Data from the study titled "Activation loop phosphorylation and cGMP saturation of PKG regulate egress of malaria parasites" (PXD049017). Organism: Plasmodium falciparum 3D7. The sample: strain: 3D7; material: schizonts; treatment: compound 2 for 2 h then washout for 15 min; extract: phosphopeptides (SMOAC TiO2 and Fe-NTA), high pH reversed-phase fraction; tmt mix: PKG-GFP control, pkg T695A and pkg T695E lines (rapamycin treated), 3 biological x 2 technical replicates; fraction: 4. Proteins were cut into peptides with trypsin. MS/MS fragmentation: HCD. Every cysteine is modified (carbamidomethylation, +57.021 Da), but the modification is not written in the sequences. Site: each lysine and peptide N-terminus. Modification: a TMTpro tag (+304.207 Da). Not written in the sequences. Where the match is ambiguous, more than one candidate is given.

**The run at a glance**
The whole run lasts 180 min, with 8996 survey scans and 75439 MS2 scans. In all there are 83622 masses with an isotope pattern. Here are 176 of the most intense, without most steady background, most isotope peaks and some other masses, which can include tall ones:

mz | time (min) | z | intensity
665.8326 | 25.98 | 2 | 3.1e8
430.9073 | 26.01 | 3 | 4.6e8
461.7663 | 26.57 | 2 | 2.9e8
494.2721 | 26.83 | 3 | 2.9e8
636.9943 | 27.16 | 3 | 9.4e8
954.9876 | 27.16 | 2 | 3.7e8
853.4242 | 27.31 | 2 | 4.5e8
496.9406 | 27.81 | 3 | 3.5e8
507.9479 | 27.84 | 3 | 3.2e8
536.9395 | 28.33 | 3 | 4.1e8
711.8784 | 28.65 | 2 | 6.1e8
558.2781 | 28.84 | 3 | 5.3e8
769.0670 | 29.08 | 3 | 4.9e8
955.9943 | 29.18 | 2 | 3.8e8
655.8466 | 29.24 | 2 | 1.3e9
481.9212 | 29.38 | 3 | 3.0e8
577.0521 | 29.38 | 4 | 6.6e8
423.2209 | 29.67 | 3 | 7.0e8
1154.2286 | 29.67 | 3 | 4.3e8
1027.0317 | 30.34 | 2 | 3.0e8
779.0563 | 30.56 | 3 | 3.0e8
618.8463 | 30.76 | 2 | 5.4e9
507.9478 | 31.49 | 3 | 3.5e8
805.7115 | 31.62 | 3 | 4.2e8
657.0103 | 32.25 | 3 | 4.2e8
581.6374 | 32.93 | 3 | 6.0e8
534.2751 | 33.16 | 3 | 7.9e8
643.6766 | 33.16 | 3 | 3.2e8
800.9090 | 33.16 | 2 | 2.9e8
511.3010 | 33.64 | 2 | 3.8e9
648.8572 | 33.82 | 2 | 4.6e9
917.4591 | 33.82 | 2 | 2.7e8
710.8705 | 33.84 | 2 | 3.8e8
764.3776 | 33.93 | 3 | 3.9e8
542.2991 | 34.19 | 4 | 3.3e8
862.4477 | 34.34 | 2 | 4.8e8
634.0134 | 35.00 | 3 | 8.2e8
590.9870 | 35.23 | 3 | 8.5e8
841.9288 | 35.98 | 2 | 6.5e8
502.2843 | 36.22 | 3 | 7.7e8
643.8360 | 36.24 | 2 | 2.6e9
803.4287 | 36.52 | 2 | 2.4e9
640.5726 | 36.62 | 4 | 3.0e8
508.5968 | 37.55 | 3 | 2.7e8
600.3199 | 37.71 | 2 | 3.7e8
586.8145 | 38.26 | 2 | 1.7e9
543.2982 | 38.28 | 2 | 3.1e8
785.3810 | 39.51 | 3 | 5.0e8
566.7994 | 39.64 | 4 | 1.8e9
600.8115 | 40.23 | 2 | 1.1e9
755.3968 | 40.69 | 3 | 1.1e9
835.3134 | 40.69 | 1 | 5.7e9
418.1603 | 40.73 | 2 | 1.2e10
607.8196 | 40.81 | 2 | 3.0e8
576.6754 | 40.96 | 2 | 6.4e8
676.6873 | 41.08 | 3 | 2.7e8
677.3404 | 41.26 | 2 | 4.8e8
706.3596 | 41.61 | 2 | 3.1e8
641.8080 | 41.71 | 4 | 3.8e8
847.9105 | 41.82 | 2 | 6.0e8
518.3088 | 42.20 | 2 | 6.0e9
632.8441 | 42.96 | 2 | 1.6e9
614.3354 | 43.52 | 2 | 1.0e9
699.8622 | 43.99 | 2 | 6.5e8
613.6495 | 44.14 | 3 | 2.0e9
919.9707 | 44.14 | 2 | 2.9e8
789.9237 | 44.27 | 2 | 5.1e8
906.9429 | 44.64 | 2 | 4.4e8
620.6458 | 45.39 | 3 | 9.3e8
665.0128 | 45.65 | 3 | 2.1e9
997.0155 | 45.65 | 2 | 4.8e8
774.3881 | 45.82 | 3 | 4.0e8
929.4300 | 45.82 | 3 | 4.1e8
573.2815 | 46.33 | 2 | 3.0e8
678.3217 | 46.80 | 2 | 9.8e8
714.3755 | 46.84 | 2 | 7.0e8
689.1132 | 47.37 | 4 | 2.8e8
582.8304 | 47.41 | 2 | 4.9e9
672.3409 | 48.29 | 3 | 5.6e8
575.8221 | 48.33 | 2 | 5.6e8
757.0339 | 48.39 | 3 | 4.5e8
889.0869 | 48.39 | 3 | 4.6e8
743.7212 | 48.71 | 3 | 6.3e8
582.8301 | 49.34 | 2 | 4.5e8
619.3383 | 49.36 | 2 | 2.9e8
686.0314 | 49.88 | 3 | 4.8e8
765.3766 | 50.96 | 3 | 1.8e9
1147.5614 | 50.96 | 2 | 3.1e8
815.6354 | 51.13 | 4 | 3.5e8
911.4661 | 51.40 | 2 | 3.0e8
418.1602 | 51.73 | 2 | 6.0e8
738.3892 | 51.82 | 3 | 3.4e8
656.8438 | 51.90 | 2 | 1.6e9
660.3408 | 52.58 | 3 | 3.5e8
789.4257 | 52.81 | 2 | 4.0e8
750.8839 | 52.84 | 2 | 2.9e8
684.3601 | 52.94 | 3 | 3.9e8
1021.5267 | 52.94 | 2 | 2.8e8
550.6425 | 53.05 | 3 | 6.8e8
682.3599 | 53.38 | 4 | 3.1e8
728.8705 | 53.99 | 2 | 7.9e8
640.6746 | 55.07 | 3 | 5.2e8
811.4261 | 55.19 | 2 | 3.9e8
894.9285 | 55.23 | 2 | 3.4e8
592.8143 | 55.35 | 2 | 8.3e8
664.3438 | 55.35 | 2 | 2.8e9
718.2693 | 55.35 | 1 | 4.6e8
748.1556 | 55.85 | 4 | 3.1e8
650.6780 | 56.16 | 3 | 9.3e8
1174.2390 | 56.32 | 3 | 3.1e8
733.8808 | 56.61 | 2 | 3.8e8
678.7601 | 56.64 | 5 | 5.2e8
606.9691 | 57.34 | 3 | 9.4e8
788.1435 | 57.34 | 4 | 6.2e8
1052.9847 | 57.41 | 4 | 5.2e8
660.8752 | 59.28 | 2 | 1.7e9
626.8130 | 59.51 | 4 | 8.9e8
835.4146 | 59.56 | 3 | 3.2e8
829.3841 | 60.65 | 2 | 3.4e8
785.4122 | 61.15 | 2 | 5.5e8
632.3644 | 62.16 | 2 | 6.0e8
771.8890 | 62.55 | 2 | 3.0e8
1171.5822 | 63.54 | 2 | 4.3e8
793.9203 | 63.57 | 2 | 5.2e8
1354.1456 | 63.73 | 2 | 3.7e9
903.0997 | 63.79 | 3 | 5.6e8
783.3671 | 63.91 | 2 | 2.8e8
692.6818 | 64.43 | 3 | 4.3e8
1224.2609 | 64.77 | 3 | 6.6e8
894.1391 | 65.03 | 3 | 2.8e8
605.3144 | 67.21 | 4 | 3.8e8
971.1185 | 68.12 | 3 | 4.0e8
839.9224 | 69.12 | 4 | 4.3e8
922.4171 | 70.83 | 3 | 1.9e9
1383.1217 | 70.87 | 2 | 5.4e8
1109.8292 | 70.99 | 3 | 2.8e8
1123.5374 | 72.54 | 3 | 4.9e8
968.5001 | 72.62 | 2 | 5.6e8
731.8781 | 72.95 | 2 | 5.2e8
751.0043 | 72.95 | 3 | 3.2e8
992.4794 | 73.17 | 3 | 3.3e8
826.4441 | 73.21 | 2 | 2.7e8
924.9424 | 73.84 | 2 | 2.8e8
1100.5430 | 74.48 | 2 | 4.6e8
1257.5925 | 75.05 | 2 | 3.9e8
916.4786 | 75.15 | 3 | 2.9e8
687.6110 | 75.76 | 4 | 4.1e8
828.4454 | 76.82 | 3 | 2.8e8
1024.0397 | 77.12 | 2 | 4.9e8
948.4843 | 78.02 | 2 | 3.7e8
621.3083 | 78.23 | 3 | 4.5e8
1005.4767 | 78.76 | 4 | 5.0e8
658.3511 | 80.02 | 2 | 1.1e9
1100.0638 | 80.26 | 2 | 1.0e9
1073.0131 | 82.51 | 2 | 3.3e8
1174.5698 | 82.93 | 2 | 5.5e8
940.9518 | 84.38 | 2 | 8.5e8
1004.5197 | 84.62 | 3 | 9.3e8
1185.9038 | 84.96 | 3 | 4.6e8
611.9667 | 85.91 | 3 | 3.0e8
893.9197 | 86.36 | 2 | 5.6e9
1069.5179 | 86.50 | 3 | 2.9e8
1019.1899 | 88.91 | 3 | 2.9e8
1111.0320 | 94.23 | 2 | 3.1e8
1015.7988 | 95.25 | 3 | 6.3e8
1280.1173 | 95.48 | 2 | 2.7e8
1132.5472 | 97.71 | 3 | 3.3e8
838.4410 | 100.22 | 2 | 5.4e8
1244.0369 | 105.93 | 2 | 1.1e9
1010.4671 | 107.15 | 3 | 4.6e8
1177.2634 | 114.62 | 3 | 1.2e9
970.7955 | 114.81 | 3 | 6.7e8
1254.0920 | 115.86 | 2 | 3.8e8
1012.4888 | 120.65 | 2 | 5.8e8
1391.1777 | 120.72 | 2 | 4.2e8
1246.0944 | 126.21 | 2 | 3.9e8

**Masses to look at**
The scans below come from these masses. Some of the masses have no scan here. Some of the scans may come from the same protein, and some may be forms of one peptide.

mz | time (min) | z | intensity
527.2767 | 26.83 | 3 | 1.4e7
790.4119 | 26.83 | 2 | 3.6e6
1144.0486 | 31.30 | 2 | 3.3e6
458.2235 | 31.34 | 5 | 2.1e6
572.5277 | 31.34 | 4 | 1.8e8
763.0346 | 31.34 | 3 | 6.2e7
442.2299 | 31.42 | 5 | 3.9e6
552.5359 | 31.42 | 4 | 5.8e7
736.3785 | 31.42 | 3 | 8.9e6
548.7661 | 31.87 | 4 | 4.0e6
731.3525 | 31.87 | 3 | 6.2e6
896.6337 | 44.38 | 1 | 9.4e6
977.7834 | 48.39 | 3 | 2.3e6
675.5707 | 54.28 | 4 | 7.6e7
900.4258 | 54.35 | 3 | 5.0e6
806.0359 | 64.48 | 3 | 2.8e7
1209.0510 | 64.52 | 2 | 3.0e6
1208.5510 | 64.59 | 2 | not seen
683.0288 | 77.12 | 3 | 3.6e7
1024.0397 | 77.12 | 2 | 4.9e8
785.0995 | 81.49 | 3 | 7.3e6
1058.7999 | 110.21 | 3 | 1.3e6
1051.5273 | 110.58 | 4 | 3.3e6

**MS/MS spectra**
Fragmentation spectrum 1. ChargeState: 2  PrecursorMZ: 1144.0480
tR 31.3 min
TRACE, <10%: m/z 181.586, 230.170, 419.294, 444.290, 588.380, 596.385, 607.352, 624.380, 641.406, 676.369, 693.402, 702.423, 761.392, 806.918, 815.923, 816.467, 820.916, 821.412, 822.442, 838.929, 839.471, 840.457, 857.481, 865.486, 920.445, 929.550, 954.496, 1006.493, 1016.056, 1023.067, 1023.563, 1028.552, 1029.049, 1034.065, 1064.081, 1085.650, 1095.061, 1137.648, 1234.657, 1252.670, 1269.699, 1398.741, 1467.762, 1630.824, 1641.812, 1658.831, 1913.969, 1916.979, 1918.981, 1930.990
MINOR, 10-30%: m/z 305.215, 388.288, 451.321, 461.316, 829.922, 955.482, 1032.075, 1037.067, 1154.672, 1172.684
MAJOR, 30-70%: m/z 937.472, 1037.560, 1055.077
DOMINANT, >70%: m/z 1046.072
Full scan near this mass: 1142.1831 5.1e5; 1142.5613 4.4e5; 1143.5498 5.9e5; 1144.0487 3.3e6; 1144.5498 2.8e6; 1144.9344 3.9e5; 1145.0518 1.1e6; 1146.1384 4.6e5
Explained peaks: {"305.215": "tag ion", "451.321": "y1", "461.316": "b1", "588.380": "y2", "596.385": "a2", "607.352": "b2-NH3", "624.380": "b2", "693.402": "b3-H3PO4", "702.423": "y3", "816.467": "y4", "822.442": "b4-H3PO4", "929.550": "y5", "937.472": "b5-H3PO4", "1085.650": "y6", "1095.061": "parent-H3PO4^2+", "1154.672": "y7-H3PO4", "1269.699": "y8-H3PO4", "1398.741": "y9-H3PO4"}
First choice: RYS[Phospho]EDS[Phospho]RINNHK (high, 99%)
From: Zinc finger Ran-binding domain-containing protein 2 (PF3D7_0408300, Q9U0K3)

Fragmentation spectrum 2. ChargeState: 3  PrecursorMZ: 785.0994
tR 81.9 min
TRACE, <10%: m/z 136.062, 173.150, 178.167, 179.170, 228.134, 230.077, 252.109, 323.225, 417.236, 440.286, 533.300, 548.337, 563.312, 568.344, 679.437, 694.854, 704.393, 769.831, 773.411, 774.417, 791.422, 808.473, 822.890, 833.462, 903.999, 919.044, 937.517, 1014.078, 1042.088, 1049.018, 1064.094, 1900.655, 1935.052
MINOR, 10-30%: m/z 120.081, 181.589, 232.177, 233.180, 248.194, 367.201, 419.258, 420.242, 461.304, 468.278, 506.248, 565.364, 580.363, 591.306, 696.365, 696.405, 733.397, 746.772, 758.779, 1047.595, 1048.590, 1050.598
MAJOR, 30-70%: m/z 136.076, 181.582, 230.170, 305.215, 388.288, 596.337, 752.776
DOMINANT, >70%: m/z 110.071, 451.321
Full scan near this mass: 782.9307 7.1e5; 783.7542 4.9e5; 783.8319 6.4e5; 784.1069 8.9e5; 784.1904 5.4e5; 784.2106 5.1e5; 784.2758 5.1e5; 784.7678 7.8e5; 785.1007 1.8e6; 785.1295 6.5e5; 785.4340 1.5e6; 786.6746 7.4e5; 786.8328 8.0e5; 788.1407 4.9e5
Explained peaks: {"305.215": "tag ion", "420.242": "b1", "451.321": "y1", "563.312": "a3", "580.363": "y2", "591.306": "b3", "679.437": "y3", "704.393": "b4", "773.411": "b8^2+", "808.473": "y4", "937.517": "y5"}
First choice: DGNLS[Phospho]IKEEVEK (fairly high, 90%)
From: Multidrug resistance protein 1 (PF3D7_0523000, Q7K6A5)

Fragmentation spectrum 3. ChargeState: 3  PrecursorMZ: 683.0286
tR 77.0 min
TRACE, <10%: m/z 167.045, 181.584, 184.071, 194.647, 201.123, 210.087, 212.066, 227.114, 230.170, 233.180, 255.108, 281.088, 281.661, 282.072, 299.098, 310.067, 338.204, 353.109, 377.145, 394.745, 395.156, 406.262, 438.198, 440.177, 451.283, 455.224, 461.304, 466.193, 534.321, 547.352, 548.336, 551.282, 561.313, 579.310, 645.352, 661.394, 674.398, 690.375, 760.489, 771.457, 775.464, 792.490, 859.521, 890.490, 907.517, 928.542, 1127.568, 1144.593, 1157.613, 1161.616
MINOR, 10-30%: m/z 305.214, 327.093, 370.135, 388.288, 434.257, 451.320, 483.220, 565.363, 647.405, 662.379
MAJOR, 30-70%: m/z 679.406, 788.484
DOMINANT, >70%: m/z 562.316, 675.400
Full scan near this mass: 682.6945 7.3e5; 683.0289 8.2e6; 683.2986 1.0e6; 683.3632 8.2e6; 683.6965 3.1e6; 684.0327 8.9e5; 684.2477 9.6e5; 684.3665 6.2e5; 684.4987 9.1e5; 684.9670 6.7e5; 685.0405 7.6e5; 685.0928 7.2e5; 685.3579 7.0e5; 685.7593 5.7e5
Explained peaks: {"305.214": "tag ion", "406.262": "a1", "434.257": "b1", "451.320": "y1", "534.321": "a2", "547.352": "y2-H2O", "548.336": "y2-NH3", "562.316": "b2", "565.363": "y2", "647.405": "a3", "661.394": "y3-H2O", "662.379": "y3-NH3", "675.400": "b3", "679.406": "y3", "760.489": "a4", "771.457": "b4-NH3", "775.464": "y4-NH3", "788.484": "b4", "792.490": "y4", "859.521": "b5", "890.490": "y5-NH3", "907.517": "y5", "928.542": "b6-H3PO4", "1157.613": "b8-H3PO4", "1161.616": "y8-H3PO4"}
First choice: EQIIAS[Phospho]NDLNNK (high, 99%)
From: Coatomer subunit gamma (PF3D7_1145100, Q8IHR6)

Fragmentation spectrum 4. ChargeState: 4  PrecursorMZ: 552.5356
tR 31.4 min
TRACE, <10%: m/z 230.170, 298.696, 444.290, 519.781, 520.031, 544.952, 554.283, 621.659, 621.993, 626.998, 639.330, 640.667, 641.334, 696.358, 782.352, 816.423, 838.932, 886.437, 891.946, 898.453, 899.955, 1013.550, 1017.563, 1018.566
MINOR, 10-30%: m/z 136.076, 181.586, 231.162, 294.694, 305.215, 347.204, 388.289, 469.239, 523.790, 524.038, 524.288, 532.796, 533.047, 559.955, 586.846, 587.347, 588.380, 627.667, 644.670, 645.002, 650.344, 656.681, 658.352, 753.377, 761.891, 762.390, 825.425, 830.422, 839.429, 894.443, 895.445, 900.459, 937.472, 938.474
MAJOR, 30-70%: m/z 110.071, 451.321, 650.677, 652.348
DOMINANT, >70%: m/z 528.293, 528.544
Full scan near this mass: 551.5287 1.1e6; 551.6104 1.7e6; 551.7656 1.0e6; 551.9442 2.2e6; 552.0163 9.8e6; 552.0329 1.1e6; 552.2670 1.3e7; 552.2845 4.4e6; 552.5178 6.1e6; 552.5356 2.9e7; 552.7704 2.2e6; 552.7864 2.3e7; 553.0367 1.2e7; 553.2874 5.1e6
Explained peaks: {"110.071": "immonium H", "136.076": "immonium Y", "231.162": "b1^2+", "294.694": "y2^2+", "305.215": "tag ion", "347.204": "b3-H3PO4^2+", "451.321": "y1", "469.239": "b5-H3PO4^2+", "586.846": "y7^2+", "587.347": "y7^2+ M+1", "588.380": "y2", "937.472": "b5-H3PO4", "938.474": "b5-H3PO4 M+1"}
First choice: RYS[Phospho]EDSRINNHK (fairly high, 90%)
From: Zinc finger Ran-binding domain-containing protein 2 (PF3D7_0408300, Q9U0K3)

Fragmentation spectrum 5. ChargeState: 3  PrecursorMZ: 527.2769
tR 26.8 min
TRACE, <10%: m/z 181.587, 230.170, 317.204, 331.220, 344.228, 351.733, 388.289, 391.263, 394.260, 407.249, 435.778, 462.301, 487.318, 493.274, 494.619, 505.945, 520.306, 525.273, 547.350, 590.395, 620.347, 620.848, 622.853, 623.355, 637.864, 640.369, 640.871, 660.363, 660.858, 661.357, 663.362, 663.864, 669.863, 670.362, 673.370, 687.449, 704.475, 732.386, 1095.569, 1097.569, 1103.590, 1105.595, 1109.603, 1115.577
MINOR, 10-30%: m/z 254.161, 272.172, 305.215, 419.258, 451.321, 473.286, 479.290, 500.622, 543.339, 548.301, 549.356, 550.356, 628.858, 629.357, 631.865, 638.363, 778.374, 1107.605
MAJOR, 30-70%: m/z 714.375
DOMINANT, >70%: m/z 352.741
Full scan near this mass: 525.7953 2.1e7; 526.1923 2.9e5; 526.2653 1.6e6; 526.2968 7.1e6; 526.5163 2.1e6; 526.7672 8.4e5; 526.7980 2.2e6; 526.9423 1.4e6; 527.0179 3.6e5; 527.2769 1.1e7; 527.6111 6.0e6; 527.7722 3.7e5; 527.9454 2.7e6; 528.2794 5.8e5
Explained peaks: {"305.215": "tag ion", "344.228": "y3-NH3^2+", "352.741": "y3^2+", "391.263": "a1", "394.260": "y4-H3PO4^2+", "419.258": "b1", "451.321": "y1", "494.619": "parent-H3PO4^3+", "505.945": "parent-CH4SO^3+", "520.306": "a2", "548.301": "b2", "590.395": "y2-NH3", "687.449": "y3-NH3", "704.475": "y3", "778.374": "b4-H3PO4", "1097.569": "y6-CH4SO"}
First choice: NEM[Oxidation]T[Phospho]PRK (high, 98%)
From: Vacuole membrane protein 1, putative (PF3D7_1474600, Q8IK92)

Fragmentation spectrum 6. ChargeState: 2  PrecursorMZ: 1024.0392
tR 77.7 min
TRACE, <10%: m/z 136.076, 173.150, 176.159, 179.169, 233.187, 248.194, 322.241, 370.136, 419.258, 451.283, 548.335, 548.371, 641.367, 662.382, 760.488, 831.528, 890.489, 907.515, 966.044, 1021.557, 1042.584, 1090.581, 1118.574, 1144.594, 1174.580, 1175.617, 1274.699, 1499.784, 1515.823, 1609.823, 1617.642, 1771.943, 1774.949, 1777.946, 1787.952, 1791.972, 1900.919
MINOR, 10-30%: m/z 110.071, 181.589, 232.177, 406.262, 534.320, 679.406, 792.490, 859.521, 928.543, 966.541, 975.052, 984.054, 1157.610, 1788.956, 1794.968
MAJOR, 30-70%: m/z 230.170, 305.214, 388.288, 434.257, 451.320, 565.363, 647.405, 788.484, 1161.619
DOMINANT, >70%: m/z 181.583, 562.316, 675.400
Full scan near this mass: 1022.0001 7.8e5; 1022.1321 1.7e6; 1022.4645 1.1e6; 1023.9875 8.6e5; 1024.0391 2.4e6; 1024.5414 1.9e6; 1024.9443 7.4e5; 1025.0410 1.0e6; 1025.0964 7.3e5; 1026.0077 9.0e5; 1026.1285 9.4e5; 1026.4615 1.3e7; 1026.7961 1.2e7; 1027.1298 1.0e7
Same neutral mass as scan 3, at another charge. The peaks in common include that scan's b3, b4, b5, y1, y2, y3, y4 and y5.
Explained peaks: {"305.214": "tag ion", "406.262": "a1", "434.257": "b1", "451.320": "y1", "534.320": "a2", "548.335": "y2-NH3", "562.316": "b2", "565.363": "y2", "647.405": "a3", "662.382": "y3-NH3", "675.400": "b3", "679.406": "y3", "760.488": "a4", "788.484": "b4", "792.490": "y4", "831.528": "a5", "859.521": "b5", "890.489": "y5-NH3", "907.515": "y5", "928.543": "b6-H3PO4", "975.052": "parent-H3PO4^2+", "1021.557": "y6", "1042.584": "b7-H3PO4", "1090.581": "y7-H3PO4", "1157.610": "b8-H3PO4", "1161.619": "y8-H3PO4", "1274.699": "y9-H3PO4"}
First choice: EQIIAS[Phospho]NDLNNK (high, 99%)
From: Coatomer subunit gamma (PF3D7_1145100, Q8IHR6)

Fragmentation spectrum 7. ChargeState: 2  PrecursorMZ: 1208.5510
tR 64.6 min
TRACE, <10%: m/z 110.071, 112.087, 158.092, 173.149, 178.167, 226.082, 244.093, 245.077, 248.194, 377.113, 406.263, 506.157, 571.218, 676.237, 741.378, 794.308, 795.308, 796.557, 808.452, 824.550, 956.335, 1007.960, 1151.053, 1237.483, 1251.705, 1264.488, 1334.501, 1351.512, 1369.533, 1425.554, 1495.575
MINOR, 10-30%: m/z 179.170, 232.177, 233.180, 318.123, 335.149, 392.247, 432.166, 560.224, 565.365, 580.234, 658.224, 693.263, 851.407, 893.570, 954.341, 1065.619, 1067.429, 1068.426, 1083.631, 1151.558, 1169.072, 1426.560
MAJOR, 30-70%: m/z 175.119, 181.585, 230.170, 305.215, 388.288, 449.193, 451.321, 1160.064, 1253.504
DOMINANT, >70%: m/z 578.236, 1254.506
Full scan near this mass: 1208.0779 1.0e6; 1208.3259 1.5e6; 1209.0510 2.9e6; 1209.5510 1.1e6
Explained peaks: {"112.087": "immonium R-NH3", "158.092": "y1-NH3", "175.119": "y1", "305.215": "tag ion", "318.123": "y2-NH3", "335.149": "y2", "377.113": "internal-CTD", "392.247": "b1", "432.166": "y3-NH3", "449.193": "y3", "506.157": "internal-CTDE", "560.224": "y4-H2O", "578.236": "y4", "676.237": "y5-NH3", "693.263": "y5", "794.308": "y6", "796.557": "a2", "824.550": "b2", "893.570": "b3-H3PO4", "954.341": "y7", "1065.619": "b5-H3PO4", "1067.429": "y8", "1068.426": "y8 M+1", "1251.705": "b6-H3PO4", "1253.504": "y9", "1351.512": "y10-NH3", "1425.554": "y11"}
First choice: SKS[Phospho]GDWICTDENCR (high, 99%)
From: Zinc finger Ran-binding domain-containing protein 2 (PF3D7_0408300, Q9U0K3)

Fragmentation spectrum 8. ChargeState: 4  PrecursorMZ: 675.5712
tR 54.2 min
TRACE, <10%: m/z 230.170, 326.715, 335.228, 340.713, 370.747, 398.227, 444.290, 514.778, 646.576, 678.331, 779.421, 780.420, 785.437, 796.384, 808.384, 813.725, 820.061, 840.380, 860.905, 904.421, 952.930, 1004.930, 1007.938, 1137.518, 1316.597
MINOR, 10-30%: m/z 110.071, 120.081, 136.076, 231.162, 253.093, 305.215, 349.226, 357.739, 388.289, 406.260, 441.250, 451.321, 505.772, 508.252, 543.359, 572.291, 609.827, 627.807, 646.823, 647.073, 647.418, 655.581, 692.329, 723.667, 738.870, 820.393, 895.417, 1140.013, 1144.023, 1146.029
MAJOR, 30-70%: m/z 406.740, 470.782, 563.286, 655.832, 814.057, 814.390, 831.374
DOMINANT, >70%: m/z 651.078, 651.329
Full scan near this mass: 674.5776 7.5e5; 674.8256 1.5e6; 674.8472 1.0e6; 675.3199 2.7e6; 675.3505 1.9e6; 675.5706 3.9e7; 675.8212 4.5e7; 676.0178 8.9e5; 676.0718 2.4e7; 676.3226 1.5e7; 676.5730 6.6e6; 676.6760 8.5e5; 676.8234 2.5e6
Explained peaks: {"110.071": "immonium H", "120.081": "immonium F", "136.076": "immonium Y", "231.162": "b1^2+", "253.093": "internal-HD", "305.215": "tag ion", "340.713": "b3-NH3^2+", "349.226": "b3^2+", "398.227": "b4-NH3^2+", "406.260": "y4^2+", "406.740": "b4^2+", "441.250": "b5-H3PO4^2+", "451.321": "y1", "470.782": "y5^2+", "505.772": "b6-H3PO4^2+", "543.359": "b2-NH3", "563.286": "b7-H3PO4^2+", "609.827": "y7^2+", "627.807": "b8-H3PO4^2+", "647.418": "y3-NH3", "651.078": "parent-H3PO4^4+", "651.329": "parent-H3PO4^4+ M+1", "692.329": "b9-H3PO4^2+", "738.870": "y9^2+", "796.384": "y10^2+", "831.374": "b11-H3PO4^2+", "860.905": "y11^2+", "895.417": "y12-H3PO4^2+", "952.930": "y13-H3PO4^2+"}
First choice: RVHDS[Phospho]EDEEYDEFGRK (high, 99%)
From: Zinc finger Ran-binding domain-containing protein 2 (PF3D7_0408300, Q9U0K3)

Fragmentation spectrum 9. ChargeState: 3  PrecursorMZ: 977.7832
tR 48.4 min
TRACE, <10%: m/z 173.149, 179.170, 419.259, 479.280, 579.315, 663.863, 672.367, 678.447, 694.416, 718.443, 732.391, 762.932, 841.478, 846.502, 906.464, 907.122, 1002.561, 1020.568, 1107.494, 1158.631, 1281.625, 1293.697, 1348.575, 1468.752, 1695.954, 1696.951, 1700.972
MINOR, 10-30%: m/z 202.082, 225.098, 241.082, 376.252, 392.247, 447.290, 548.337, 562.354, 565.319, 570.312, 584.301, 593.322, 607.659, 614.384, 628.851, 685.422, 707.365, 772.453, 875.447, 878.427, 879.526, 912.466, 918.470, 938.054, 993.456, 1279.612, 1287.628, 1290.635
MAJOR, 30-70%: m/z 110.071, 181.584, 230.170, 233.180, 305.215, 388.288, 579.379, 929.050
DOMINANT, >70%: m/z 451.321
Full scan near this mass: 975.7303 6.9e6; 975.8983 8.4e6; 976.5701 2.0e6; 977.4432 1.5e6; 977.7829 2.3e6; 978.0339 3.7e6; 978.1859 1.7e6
Explained peaks: {"305.215": "tag ion", "392.247": "b1", "451.321": "y1", "479.280": "b2", "593.322": "b3", "614.384": "y2", "685.422": "y3", "694.416": "y7-H3PO4^2+", "707.365": "b4", "772.453": "y4", "841.478": "y5-H3PO4", "878.427": "b6", "993.456": "b7", "1107.494": "b8", "1348.575": "b11-H3PO4"}
First choice: SSNNGNDNGS[Phospho]DNKS[Phospho]SAYK (fairly high, 95%)
From: Multidrug resistance protein 1 (PF3D7_0523000, Q7K6A5)

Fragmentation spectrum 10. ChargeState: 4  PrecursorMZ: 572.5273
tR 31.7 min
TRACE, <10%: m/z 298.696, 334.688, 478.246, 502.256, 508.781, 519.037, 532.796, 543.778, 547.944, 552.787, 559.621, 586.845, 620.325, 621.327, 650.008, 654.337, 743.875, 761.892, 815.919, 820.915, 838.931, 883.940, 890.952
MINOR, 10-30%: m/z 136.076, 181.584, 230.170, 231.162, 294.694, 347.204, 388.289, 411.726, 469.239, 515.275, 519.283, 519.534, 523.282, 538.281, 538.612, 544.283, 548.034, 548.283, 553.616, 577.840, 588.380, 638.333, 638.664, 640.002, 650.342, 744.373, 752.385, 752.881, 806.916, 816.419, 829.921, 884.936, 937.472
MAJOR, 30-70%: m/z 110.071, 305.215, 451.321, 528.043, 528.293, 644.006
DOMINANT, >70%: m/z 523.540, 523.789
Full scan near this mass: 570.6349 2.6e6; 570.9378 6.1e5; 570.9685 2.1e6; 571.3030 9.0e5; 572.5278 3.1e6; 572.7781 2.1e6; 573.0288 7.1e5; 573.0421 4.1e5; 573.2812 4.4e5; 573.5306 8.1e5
Against scan 4, the neutral mass is about 79.97 Da heavier. The peaks in common include that scan's b1^2+, y1, y2 and y2^2+.
Explained peaks: {"110.071": "immonium H", "136.076": "immonium Y", "231.162": "b1^2+", "294.694": "y2^2+", "305.215": "tag ion", "347.204": "b3-H3PO4^2+", "411.726": "b4-H3PO4^2+", "451.321": "y1", "469.239": "b5-H3PO4^2+", "548.034": "parent-H3PO4^4+", "548.283": "parent-H3PO4^4+ M+1", "577.840": "y7-H3PO4^2+", "588.380": "y2", "937.472": "b5-H3PO4"}
First choice: RYS[Phospho]EDS[Phospho]RINNHK (high, 99%)
From: Zinc finger Ran-binding domain-containing protein 2 (PF3D7_0408300, Q9U0K3)

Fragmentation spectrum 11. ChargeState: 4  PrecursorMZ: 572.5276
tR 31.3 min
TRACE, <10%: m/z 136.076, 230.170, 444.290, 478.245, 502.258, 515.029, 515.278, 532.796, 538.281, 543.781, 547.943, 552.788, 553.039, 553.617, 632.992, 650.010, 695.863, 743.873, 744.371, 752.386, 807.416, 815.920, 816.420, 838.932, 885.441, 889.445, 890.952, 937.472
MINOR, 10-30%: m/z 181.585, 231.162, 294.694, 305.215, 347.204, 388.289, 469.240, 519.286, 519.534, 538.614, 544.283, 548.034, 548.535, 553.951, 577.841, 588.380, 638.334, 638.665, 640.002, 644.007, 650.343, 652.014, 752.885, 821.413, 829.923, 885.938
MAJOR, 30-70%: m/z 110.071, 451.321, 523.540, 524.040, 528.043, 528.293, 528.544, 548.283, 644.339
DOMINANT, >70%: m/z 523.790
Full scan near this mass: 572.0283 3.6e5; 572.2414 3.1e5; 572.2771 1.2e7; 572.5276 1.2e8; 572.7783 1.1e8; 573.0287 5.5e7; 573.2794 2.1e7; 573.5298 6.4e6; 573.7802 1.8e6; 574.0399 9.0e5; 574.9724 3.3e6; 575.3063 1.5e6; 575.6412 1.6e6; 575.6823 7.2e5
Same precursor as scan 10 and at about the same time. The peaks in common include that scan's b1^2+, y1, y2 and y2^2+.
Explained peaks: {"110.071": "immonium H", "136.076": "immonium Y", "231.162": "b1^2+", "294.694": "y2^2+", "305.215": "tag ion", "347.204": "b3-H3PO4^2+", "451.321": "y1", "469.240": "b5-H3PO4^2+", "548.034": "parent-H3PO4^4+", "548.283": "parent-H3PO4^4+ M+1", "548.535": "parent-H3PO4^4+ M+2", "577.841": "y7-H3PO4^2+", "588.380": "y2", "937.472": "b5-H3PO4"}
First choice: RYS[Phospho]EDS[Phospho]RINNHK (fairly high, 90%)
From: Zinc finger Ran-binding domain-containing protein 2 (PF3D7_0408300, Q9U0K3)

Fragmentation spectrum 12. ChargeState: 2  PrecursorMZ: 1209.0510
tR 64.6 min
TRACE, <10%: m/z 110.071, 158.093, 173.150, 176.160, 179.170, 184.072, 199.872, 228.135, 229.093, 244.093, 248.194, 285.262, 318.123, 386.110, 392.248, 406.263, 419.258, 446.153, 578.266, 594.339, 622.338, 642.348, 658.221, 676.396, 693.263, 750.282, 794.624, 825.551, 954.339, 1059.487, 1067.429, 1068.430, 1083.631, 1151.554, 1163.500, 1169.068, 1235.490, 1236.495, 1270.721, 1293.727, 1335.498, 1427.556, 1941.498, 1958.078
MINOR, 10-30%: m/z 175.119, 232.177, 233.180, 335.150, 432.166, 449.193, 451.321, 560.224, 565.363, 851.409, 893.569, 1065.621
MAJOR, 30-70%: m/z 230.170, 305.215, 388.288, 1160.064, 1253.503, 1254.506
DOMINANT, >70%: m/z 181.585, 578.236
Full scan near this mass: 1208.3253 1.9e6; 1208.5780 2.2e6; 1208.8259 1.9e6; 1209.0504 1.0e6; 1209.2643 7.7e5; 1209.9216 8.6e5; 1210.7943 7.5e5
Explained peaks: {"158.093": "y1-NH3", "175.119": "y1", "305.215": "tag ion", "318.123": "y2-NH3", "335.150": "y2", "392.248": "b1", "432.166": "y3-NH3", "449.193": "y3", "560.224": "y4-H2O", "578.236": "y4", "693.263": "y5", "893.569": "b3-H3PO4", "954.339": "y7", "1065.621": "b5-H3PO4", "1067.429": "y8", "1068.430": "y8 M+1", "1235.490": "y9-H2O", "1236.495": "y9-H2O M+1", "1253.503": "y9", "1254.506": "y9 M+1"}
First choice: SKS[Phospho]GDWICTDENCR picked at isotope +1 (fairly high, 95%)
From: Zinc finger Ran-binding domain-containing protein 2 (PF3D7_0408300, Q9U0K3)

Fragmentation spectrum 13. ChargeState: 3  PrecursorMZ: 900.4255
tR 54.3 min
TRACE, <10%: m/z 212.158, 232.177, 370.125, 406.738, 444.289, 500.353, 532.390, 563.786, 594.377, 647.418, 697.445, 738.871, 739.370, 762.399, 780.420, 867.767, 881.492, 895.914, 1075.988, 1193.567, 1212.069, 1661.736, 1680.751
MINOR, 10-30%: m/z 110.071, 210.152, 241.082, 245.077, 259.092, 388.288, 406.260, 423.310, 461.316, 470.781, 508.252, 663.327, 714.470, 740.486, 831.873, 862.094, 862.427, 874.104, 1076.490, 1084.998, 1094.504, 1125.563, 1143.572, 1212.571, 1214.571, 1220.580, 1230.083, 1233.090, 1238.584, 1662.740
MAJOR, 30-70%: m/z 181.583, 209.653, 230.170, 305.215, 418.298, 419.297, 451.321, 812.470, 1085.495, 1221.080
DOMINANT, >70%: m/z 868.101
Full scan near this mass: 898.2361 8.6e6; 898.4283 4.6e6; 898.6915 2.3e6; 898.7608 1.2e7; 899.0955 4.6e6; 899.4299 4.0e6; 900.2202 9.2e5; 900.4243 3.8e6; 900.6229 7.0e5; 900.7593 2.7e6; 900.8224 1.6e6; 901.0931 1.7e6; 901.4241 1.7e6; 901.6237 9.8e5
Same neutral mass as scan 8, in a different charge state and at about the same time. The peaks in common include that scan's b4^2+, y1, y4^2+, y5^2+ and y9^2+.
Explained peaks: {"110.071": "immonium H", "305.215": "tag ion", "406.260": "y4^2+", "406.738": "b4^2+", "451.321": "y1", "461.316": "b1", "470.781": "y5^2+", "532.390": "a2", "647.418": "y3-NH3", "697.445": "b3", "738.871": "y9^2+", "739.370": "y9^2+ M+1", "812.470": "b4", "867.767": "parent-H3PO4^3+", "881.492": "b5-H3PO4", "1075.988": "b15-H3PO4^2+", "1125.563": "b7-H3PO4", "1661.736": "b11-H3PO4", "1662.740": "b11-H3PO4 M+1"}
First choice: RVHDS[Phospho]EDEEYDEFGRK (fairly high, 95%)
From: Zinc finger Ran-binding domain-containing protein 2 (PF3D7_0408300, Q9U0K3)

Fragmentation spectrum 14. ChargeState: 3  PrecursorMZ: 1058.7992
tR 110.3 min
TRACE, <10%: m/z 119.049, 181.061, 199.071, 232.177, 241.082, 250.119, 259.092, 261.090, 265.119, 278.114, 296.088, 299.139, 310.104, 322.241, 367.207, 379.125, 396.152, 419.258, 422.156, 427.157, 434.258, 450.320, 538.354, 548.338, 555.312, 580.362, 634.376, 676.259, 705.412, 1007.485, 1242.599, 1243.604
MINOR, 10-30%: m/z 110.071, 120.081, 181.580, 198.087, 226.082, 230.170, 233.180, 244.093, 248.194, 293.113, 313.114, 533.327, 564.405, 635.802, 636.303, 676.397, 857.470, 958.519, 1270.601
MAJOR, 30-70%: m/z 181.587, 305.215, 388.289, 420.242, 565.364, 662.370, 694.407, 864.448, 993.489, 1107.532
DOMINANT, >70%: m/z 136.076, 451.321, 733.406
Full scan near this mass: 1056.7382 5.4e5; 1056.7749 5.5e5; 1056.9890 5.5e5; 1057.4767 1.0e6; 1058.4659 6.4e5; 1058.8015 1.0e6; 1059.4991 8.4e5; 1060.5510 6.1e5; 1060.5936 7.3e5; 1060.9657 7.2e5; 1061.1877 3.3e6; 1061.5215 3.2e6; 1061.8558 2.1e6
Explained peaks: {"136.076": "immonium Y", "226.082": "internal-EN-H2O", "241.082": "internal-EE-H2O", "244.093": "internal-EN", "250.119": "internal-NY-CO", "259.092": "internal-EE", "261.090": "internal-ME", "265.119": "internal-TY", "278.114": "internal-NY", "293.113": "internal-YE", "305.215": "tag ion", "420.242": "b1", "422.156": "internal-YEE", "451.321": "y1", "533.327": "b2", "548.338": "y2-NH3", "565.364": "y2", "634.376": "a3", "662.370": "b3", "676.397": "y3-H2O", "694.407": "y3", "705.412": "a4", "733.406": "b4", "857.470": "y4", "864.448": "b5", "958.519": "y5", "993.489": "b6", "1107.532": "b7", "1242.599": "a8", "1243.604": "a8 M+1", "1270.601": "b8"}
First choice: DLEAMENYYEENT[Phospho]NDTYENK picked at isotope +1 (medium, 75%); DLEAMENYY[Phospho]EENTNDTYENK picked at isotope +1 (very low, 20%)
From: Multidrug resistance protein 1 (PF3D7_0523000, Q7K6A5)

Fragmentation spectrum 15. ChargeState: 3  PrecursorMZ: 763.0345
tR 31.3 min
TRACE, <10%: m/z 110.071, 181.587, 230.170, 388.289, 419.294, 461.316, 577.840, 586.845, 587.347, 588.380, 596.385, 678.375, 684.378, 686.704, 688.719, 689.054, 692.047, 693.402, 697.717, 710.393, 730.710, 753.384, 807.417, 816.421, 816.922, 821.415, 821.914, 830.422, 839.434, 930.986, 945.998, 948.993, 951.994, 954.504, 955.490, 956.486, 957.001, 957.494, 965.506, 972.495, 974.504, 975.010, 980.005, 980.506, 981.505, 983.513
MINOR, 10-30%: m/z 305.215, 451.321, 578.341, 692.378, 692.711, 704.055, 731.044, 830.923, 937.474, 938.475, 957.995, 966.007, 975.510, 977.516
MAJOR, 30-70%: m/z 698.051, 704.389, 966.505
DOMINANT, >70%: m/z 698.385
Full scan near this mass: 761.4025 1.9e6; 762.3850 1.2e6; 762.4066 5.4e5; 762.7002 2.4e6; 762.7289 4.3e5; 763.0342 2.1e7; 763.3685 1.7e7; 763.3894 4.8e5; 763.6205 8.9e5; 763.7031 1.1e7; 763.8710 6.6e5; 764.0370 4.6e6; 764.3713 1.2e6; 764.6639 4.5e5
Same neutral mass as scan 1, in a different charge state and at about the same time. Recurring here: scan 1's b1, y1 and y2.
Explained peaks: {"110.071": "immonium H", "305.215": "tag ion", "451.321": "y1", "461.316": "b1", "577.840": "y7-H3PO4^2+", "588.380": "y2", "596.385": "a2", "693.402": "b3-H3PO4", "937.474": "b5-H3PO4", "938.475": "b5-H3PO4 M+1"}
First choice: RYS[Phospho]EDS[Phospho]RINNHK (fairly high, 90%)
From: Zinc finger Ran-binding domain-containing protein 2 (PF3D7_0408300, Q9U0K3)

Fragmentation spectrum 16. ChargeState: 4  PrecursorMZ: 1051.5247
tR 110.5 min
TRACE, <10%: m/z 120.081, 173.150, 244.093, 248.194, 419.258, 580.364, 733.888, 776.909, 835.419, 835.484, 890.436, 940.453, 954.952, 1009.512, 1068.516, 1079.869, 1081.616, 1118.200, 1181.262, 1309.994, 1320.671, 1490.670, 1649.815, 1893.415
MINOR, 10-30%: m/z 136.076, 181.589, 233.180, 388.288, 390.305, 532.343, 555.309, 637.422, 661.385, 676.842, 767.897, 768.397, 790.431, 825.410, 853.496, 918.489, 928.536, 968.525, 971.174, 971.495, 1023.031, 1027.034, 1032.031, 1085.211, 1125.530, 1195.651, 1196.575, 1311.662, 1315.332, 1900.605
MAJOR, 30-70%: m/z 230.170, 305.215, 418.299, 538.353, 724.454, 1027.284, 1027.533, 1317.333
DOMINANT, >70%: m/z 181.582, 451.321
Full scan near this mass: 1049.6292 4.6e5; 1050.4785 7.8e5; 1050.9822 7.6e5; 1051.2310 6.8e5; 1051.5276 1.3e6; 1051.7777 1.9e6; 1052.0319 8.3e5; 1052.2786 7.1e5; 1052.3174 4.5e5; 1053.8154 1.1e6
Explained peaks: {"136.076": "immonium Y", "244.093": "internal-NE", "305.215": "tag ion", "390.305": "a1", "418.299": "b1", "451.321": "y1", "532.343": "b2", "538.353": "y2", "637.422": "y3", "661.385": "b3", "676.842": "b8^2+", "724.454": "y4", "767.897": "b10-H3PO4^2+", "768.397": "b10-H3PO4^2+ M+1", "790.431": "b4", "825.410": "b11-H3PO4^2+", "835.484": "y5-H2O", "853.496": "y5", "918.489": "b5", "928.536": "y11^2+", "968.525": "y6", "1027.034": "parent-H3PO4^4+", "1027.284": "parent-H3PO4^4+ M+1", "1027.533": "parent-H3PO4^4+ M+2", "1081.616": "y7", "1125.530": "b16-H3PO4^2+", "1195.651": "y8", "1196.575": "b7", "1320.671": "y18-H3PO4^2+", "1649.815": "b11-H3PO4", "1893.415": "y26^2+"}
First choice: INEEQYDRLS[Phospho]DEEINDKLDNLDESVSK (high, 99%)
From: Plasmodium RESA N-terminal domain-containing protein (PF3D7_0219700, O96272)

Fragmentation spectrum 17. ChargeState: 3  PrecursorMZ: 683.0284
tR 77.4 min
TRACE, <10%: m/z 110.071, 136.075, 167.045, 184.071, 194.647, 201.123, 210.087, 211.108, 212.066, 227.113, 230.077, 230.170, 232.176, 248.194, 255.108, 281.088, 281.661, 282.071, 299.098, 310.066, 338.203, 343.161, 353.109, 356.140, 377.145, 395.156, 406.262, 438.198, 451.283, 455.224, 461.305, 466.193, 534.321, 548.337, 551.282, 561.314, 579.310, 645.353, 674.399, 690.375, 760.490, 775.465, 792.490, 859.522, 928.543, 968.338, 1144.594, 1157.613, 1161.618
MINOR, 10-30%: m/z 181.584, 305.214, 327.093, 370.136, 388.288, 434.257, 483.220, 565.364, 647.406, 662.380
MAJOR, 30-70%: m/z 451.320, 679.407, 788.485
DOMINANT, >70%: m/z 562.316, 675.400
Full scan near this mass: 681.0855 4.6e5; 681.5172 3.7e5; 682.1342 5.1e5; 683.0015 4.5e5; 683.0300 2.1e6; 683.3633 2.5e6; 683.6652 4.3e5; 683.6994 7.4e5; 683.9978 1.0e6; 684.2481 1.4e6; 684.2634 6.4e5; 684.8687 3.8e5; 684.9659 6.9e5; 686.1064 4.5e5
The same neutral mass as scan 6, at another charge and at about the same time. Recurring here: that scan's b2, b3, b4, b5, y1, y2, y3 and y4.
Explained peaks: {"230.077": "internal-ND", "305.214": "tag ion", "343.161": "internal-NDL", "406.262": "a1", "434.257": "b1", "451.320": "y1", "534.321": "a2", "548.337": "y2-NH3", "562.316": "b2", "565.364": "y2", "647.406": "a3", "662.380": "y3-NH3", "675.400": "b3", "679.407": "y3", "760.490": "a4", "775.465": "y4-NH3", "788.485": "b4", "792.490": "y4", "859.522": "b5", "928.543": "b6-H3PO4", "1157.613": "b8-H3PO4", "1161.618": "y8-H3PO4"}
First choice: EQIIAS[Phospho]NDLNNK (high, 99%)
From: Coatomer subunit gamma (PF3D7_1145100, Q8IHR6)

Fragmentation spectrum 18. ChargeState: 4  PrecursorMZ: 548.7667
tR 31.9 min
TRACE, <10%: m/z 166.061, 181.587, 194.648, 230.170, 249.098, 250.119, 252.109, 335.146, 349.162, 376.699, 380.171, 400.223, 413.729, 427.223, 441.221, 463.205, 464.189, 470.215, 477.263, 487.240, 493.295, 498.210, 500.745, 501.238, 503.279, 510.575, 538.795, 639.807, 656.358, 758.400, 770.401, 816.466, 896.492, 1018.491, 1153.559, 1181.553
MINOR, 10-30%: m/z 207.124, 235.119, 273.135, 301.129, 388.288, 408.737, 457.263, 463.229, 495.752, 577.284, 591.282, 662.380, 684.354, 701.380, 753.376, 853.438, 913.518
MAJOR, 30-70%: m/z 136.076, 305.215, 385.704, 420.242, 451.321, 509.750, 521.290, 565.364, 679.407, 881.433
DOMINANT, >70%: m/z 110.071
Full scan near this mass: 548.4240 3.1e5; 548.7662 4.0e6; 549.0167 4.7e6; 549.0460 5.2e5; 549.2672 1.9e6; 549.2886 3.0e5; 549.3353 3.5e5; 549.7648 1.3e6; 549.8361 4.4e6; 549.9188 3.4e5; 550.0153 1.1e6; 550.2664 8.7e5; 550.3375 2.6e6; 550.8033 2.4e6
Explained peaks: {"110.071": "immonium H", "136.076": "immonium Y", "207.124": "internal-PH-CO", "235.119": "internal-PH", "252.109": "internal-HN", "273.135": "internal-HY-CO", "301.129": "internal-HY", "305.215": "tag ion", "349.162": "internal-PHN", "400.223": "y4-NH3^2+", "408.737": "y4^2+", "420.242": "b1", "451.321": "y1", "457.263": "y5^2+", "463.205": "internal-PHNN", "493.295": "a2", "503.279": "b2-H2O", "509.750": "b6-H3PO4^2+", "521.290": "b2", "538.795": "y6^2+", "565.364": "y2", "591.282": "b7-H3PO4^2+", "639.807": "b8-H3PO4^2+", "656.358": "a3", "662.380": "y3-NH3", "679.407": "y3", "684.354": "b3", "753.376": "b4-H3PO4", "816.466": "y4", "881.433": "b5-H3PO4", "896.492": "y5-NH3", "913.518": "y5", "1018.491": "b6-H3PO4", "1181.553": "b7-H3PO4"}
First choice: DTYS[Phospho]QHYPHNNK (high, 99%)
From: Coatomer subunit gamma (PF3D7_1145100, Q8IHR6)

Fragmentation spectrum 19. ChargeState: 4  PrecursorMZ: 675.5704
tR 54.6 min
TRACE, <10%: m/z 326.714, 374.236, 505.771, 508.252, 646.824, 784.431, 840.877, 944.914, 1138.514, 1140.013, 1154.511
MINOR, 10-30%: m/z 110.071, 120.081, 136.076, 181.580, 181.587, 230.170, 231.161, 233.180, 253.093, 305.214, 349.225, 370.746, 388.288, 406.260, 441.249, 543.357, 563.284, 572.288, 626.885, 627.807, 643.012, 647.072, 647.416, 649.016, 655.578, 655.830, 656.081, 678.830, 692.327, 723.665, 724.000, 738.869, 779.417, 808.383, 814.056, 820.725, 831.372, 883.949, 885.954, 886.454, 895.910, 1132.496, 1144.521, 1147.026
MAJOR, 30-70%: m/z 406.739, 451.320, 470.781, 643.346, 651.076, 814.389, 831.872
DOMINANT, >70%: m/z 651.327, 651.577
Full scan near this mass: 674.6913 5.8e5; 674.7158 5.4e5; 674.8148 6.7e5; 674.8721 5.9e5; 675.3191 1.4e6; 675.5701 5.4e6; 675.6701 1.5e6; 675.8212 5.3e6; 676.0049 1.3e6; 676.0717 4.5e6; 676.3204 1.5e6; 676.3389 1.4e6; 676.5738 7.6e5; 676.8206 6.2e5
The same neutral mass as scan 13, at another charge and at about the same time. The peaks in common include that scan's b4^2+, y1, y4^2+, y5^2+ and y9^2+.
Explained peaks: {"110.071": "immonium H", "120.081": "immonium F", "136.076": "immonium Y", "231.161": "b1^2+", "305.214": "tag ion", "349.225": "b3^2+", "406.260": "y4^2+", "406.739": "b4^2+", "441.249": "b5-H3PO4^2+", "451.320": "y1", "470.781": "y5^2+", "505.771": "b6-H3PO4^2+", "543.357": "b2-NH3", "563.284": "b7-H3PO4^2+", "627.807": "b8-H3PO4^2+", "647.416": "y3-NH3", "651.076": "parent-H3PO4^4+", "651.327": "parent-H3PO4^4+ M+1", "651.577": "parent-H3PO4^4+ M+2", "692.327": "b9-H3PO4^2+", "738.869": "y9^2+", "831.372": "b11-H3PO4^2+", "831.872": "b11-H3PO4^2+ M+1"}
First choice: RVHDS[Phospho]EDEEYDEFGRK (high, 99%)
From: Zinc finger Ran-binding domain-containing protein 2 (PF3D7_0408300, Q9U0K3)

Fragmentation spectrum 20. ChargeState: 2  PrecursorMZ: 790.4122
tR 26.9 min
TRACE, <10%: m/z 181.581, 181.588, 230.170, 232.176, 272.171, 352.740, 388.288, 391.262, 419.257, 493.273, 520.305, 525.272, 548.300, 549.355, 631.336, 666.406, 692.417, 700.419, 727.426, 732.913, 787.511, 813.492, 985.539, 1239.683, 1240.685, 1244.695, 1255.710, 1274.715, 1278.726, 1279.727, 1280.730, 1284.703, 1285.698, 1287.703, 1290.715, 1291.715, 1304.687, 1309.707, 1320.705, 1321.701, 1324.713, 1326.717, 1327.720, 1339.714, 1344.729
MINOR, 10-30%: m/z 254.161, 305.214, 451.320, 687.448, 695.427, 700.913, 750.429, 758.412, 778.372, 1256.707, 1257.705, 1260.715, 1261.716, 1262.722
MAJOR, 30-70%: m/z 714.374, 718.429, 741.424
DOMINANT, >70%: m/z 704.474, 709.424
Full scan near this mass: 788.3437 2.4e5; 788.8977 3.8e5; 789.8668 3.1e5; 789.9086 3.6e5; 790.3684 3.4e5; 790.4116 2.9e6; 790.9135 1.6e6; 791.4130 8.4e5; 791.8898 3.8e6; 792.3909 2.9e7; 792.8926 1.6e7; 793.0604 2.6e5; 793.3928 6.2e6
The same neutral mass as scan 5, at another charge and at about the same time. The peaks in common include that scan's b1, b2, y1 and y3.
Explained peaks: {"305.214": "tag ion", "391.262": "a1", "419.257": "b1", "451.320": "y1", "520.305": "a2", "548.300": "b2", "631.336": "b3-CH4SO", "687.448": "y3-NH3", "704.474": "y3", "741.424": "parent-H3PO4^2+", "758.412": "parent-CH4SO^2+", "778.372": "b4-H3PO4", "787.511": "y4-H3PO4"}
First choice: NEM[Oxidation]T[Phospho]PRK (high, 99%)
From: Vacuole membrane protein 1, putative (PF3D7_1474600, Q8IK92)

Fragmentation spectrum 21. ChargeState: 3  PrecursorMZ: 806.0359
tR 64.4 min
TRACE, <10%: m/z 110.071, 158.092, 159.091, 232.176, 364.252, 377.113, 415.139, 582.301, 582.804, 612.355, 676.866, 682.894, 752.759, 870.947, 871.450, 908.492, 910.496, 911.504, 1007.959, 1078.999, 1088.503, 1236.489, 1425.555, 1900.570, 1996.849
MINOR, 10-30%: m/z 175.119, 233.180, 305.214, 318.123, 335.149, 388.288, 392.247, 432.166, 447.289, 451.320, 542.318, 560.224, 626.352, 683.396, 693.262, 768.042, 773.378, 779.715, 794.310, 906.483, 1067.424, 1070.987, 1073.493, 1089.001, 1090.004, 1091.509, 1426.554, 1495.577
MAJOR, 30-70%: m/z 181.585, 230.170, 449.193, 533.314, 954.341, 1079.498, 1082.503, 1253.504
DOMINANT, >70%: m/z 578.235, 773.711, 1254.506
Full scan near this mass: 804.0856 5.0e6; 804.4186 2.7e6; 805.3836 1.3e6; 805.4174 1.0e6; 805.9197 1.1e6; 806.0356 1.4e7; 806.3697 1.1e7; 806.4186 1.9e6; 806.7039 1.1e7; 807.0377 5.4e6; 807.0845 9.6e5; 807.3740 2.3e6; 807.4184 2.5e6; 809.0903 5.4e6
Same neutral mass as scan 7, in a different charge state and at about the same time. Shared peaks include that scan's y3, y4, y5, y6, y7, y8, y9 and y11.
Explained peaks: {"158.092": "y1-NH3", "159.091": "immonium W", "175.119": "y1", "305.214": "tag ion", "318.123": "y2-NH3", "335.149": "y2", "364.252": "a1", "377.113": "internal-CTD", "392.247": "b1", "432.166": "y3-NH3", "447.289": "b3-H3PO4^2+", "449.193": "y3", "533.314": "b5-H3PO4^2+", "560.224": "y4-H2O", "578.235": "y4", "582.301": "b5^2+", "582.804": "b5^2+ M+1", "626.352": "b6-H3PO4^2+", "682.894": "b7-H3PO4^2+", "693.262": "y5", "773.378": "parent-H3PO4^3+", "794.310": "y6", "870.947": "b10-H3PO4^2+", "871.450": "b10-H3PO4^2+ M+1", "954.341": "y7", "1067.424": "y8", "1236.489": "y9-NH3", "1253.504": "y9", "1254.506": "y9 M+1", "1425.555": "y11"}
First choice: SKS[Phospho]GDWICTDENCR (fairly high, 95%)
From: Zinc finger Ran-binding domain-containing protein 2 (PF3D7_0408300, Q9U0K3)

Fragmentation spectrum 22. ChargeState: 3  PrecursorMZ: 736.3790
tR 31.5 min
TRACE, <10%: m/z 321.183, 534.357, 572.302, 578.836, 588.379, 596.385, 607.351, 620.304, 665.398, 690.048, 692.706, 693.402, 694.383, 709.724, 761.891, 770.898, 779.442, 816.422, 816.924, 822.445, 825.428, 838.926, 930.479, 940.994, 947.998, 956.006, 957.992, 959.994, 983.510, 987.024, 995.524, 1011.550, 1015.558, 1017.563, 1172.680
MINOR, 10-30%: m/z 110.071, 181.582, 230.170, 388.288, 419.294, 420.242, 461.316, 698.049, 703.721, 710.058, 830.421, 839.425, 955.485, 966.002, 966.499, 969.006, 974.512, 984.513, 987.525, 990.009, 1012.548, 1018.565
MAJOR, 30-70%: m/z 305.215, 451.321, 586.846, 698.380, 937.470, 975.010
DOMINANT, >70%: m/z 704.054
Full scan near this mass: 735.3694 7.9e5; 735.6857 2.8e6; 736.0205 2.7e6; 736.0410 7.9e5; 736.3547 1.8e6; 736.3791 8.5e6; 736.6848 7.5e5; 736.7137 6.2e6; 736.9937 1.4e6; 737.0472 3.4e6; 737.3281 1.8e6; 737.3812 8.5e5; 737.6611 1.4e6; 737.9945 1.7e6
Same neutral mass as scan 4, at another charge and at about the same time. The peaks in common include that scan's y1, y2 and y7^2+.
Explained peaks: {"110.071": "immonium H", "305.215": "tag ion", "451.321": "y1", "461.316": "b1", "586.846": "y7^2+", "588.379": "y2", "596.385": "a2", "607.351": "b2-NH3", "693.402": "b3-H3PO4", "703.721": "parent-H3PO4^3+", "822.445": "b4-H3PO4", "937.470": "b5-H3PO4", "1172.680": "y7"}
First choice: RYS[Phospho]EDSRINNHK (fairly high, 90%); RYSEDS[Phospho]RINNHK (very low, 10%)
From: Zinc finger Ran-binding domain-containing protein 2 (PF3D7_0408300, Q9U0K3)

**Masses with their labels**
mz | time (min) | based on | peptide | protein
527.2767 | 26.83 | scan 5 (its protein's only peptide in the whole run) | NEM[Oxidation]T[Phospho]PRK | Vacuole membrane protein 1, putative (Q8IK92) (rests on one peptide)
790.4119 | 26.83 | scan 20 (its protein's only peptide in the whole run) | NEM[Oxidation]T[Phospho]PRK | Vacuole membrane protein 1, putative (Q8IK92) (rests on one peptide)
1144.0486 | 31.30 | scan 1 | RYS[Phospho]EDS[Phospho]RINNHK | Zinc finger Ran-binding domain-containing protein 2 (Q9U0K3)
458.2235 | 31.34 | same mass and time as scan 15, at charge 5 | RYS[Phospho]EDS[Phospho]RINNHK | Zinc finger Ran-binding domain-containing protein 2 (Q9U0K3)
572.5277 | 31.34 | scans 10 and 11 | RYS[Phospho]EDS[Phospho]RINNHK | Zinc finger Ran-binding domain-containing protein 2 (Q9U0K3)
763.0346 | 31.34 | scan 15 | RYS[Phospho]EDS[Phospho]RINNHK | Zinc finger Ran-binding domain-containing protein 2 (Q9U0K3)
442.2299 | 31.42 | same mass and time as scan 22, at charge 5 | RYS[Phospho]EDSRINNHK (site uncertain) | Zinc finger Ran-binding domain-containing protein 2 (Q9U0K3)
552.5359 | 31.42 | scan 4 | RYS[Phospho]EDSRINNHK | Zinc finger Ran-binding domain-containing protein 2 (Q9U0K3)
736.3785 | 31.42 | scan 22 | RYS[Phospho]EDSRINNHK (site uncertain) | Zinc finger Ran-binding domain-containing protein 2 (Q9U0K3)
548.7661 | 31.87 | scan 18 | DTYS[Phospho]QHYPHNNK | Coatomer subunit gamma (Q8IHR6)
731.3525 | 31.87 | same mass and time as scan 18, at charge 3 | DTYS[Phospho]QHYPHNNK | Coatomer subunit gamma (Q8IHR6)
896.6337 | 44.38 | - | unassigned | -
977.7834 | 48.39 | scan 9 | SSNNGNDNGS[Phospho]DNKS[Phospho]SAYK | PF3D7_0523000
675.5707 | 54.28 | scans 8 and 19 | RVHDS[Phospho]EDEEYDEFGRK | Zinc finger Ran-binding domain-containing protein 2 (Q9U0K3)
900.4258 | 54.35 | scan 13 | RVHDS[Phospho]EDEEYDEFGRK | Zinc finger Ran-binding domain-containing protein 2 (Q9U0K3)
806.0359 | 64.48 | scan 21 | SKS[Phospho]GDWICTDENCR | Zinc finger Ran-binding domain-containing protein 2 (Q9U0K3)
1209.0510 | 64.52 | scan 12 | SKS[Phospho]GDWICTDENCR picked at isotope +1 | Zinc finger Ran-binding domain-containing protein 2 (Q9U0K3)
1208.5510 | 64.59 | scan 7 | SKS[Phospho]GDWICTDENCR | Zinc finger Ran-binding domain-containing protein 2 (Q9U0K3)
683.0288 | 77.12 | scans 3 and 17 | EQIIAS[Phospho]NDLNNK | Coatomer subunit gamma (Q8IHR6)
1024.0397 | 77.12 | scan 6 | EQIIAS[Phospho]NDLNNK | Coatomer subunit gamma (Q8IHR6)
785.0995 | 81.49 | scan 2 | DGNLS[Phospho]IKEEVEK | PF3D7_0523000
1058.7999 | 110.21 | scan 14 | DLEAMENYYEENT[Phospho]NDTYENK picked at isotope +1 (site uncertain) | PF3D7_0523000
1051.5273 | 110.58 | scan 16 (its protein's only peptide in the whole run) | INEEQYDRLS[Phospho]DEEINDKLDNLDESVSK | Plasmodium RESA N-terminal domain-containing protein (O96272) (rests on one peptide)

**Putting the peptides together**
- Scans 1, 4, 7, 8, 10, 11, 12, 13, 15, 19, 21 and 22: 3 peptides of Zinc finger Ran-binding domain-containing protein 2 (PF3D7_0408300, Q9U0K3). These scans cover residues 10-23, 113-128 and 144-155 of its 344 residues.
- Scans 2, 9 and 14: 3 peptides of Multidrug resistance protein 1 (PF3D7_0523000, Q7K6A5). These scans cover residues 10-21, 484-503 and 701-718 of its 1419 residues.
- Scans 3, 6, 17 and 18: 2 peptides of Coatomer subunit gamma (PF3D7_1145100, Q8IHR6). These scans cover residues 289-300 and 729-740 of its 1068 residues.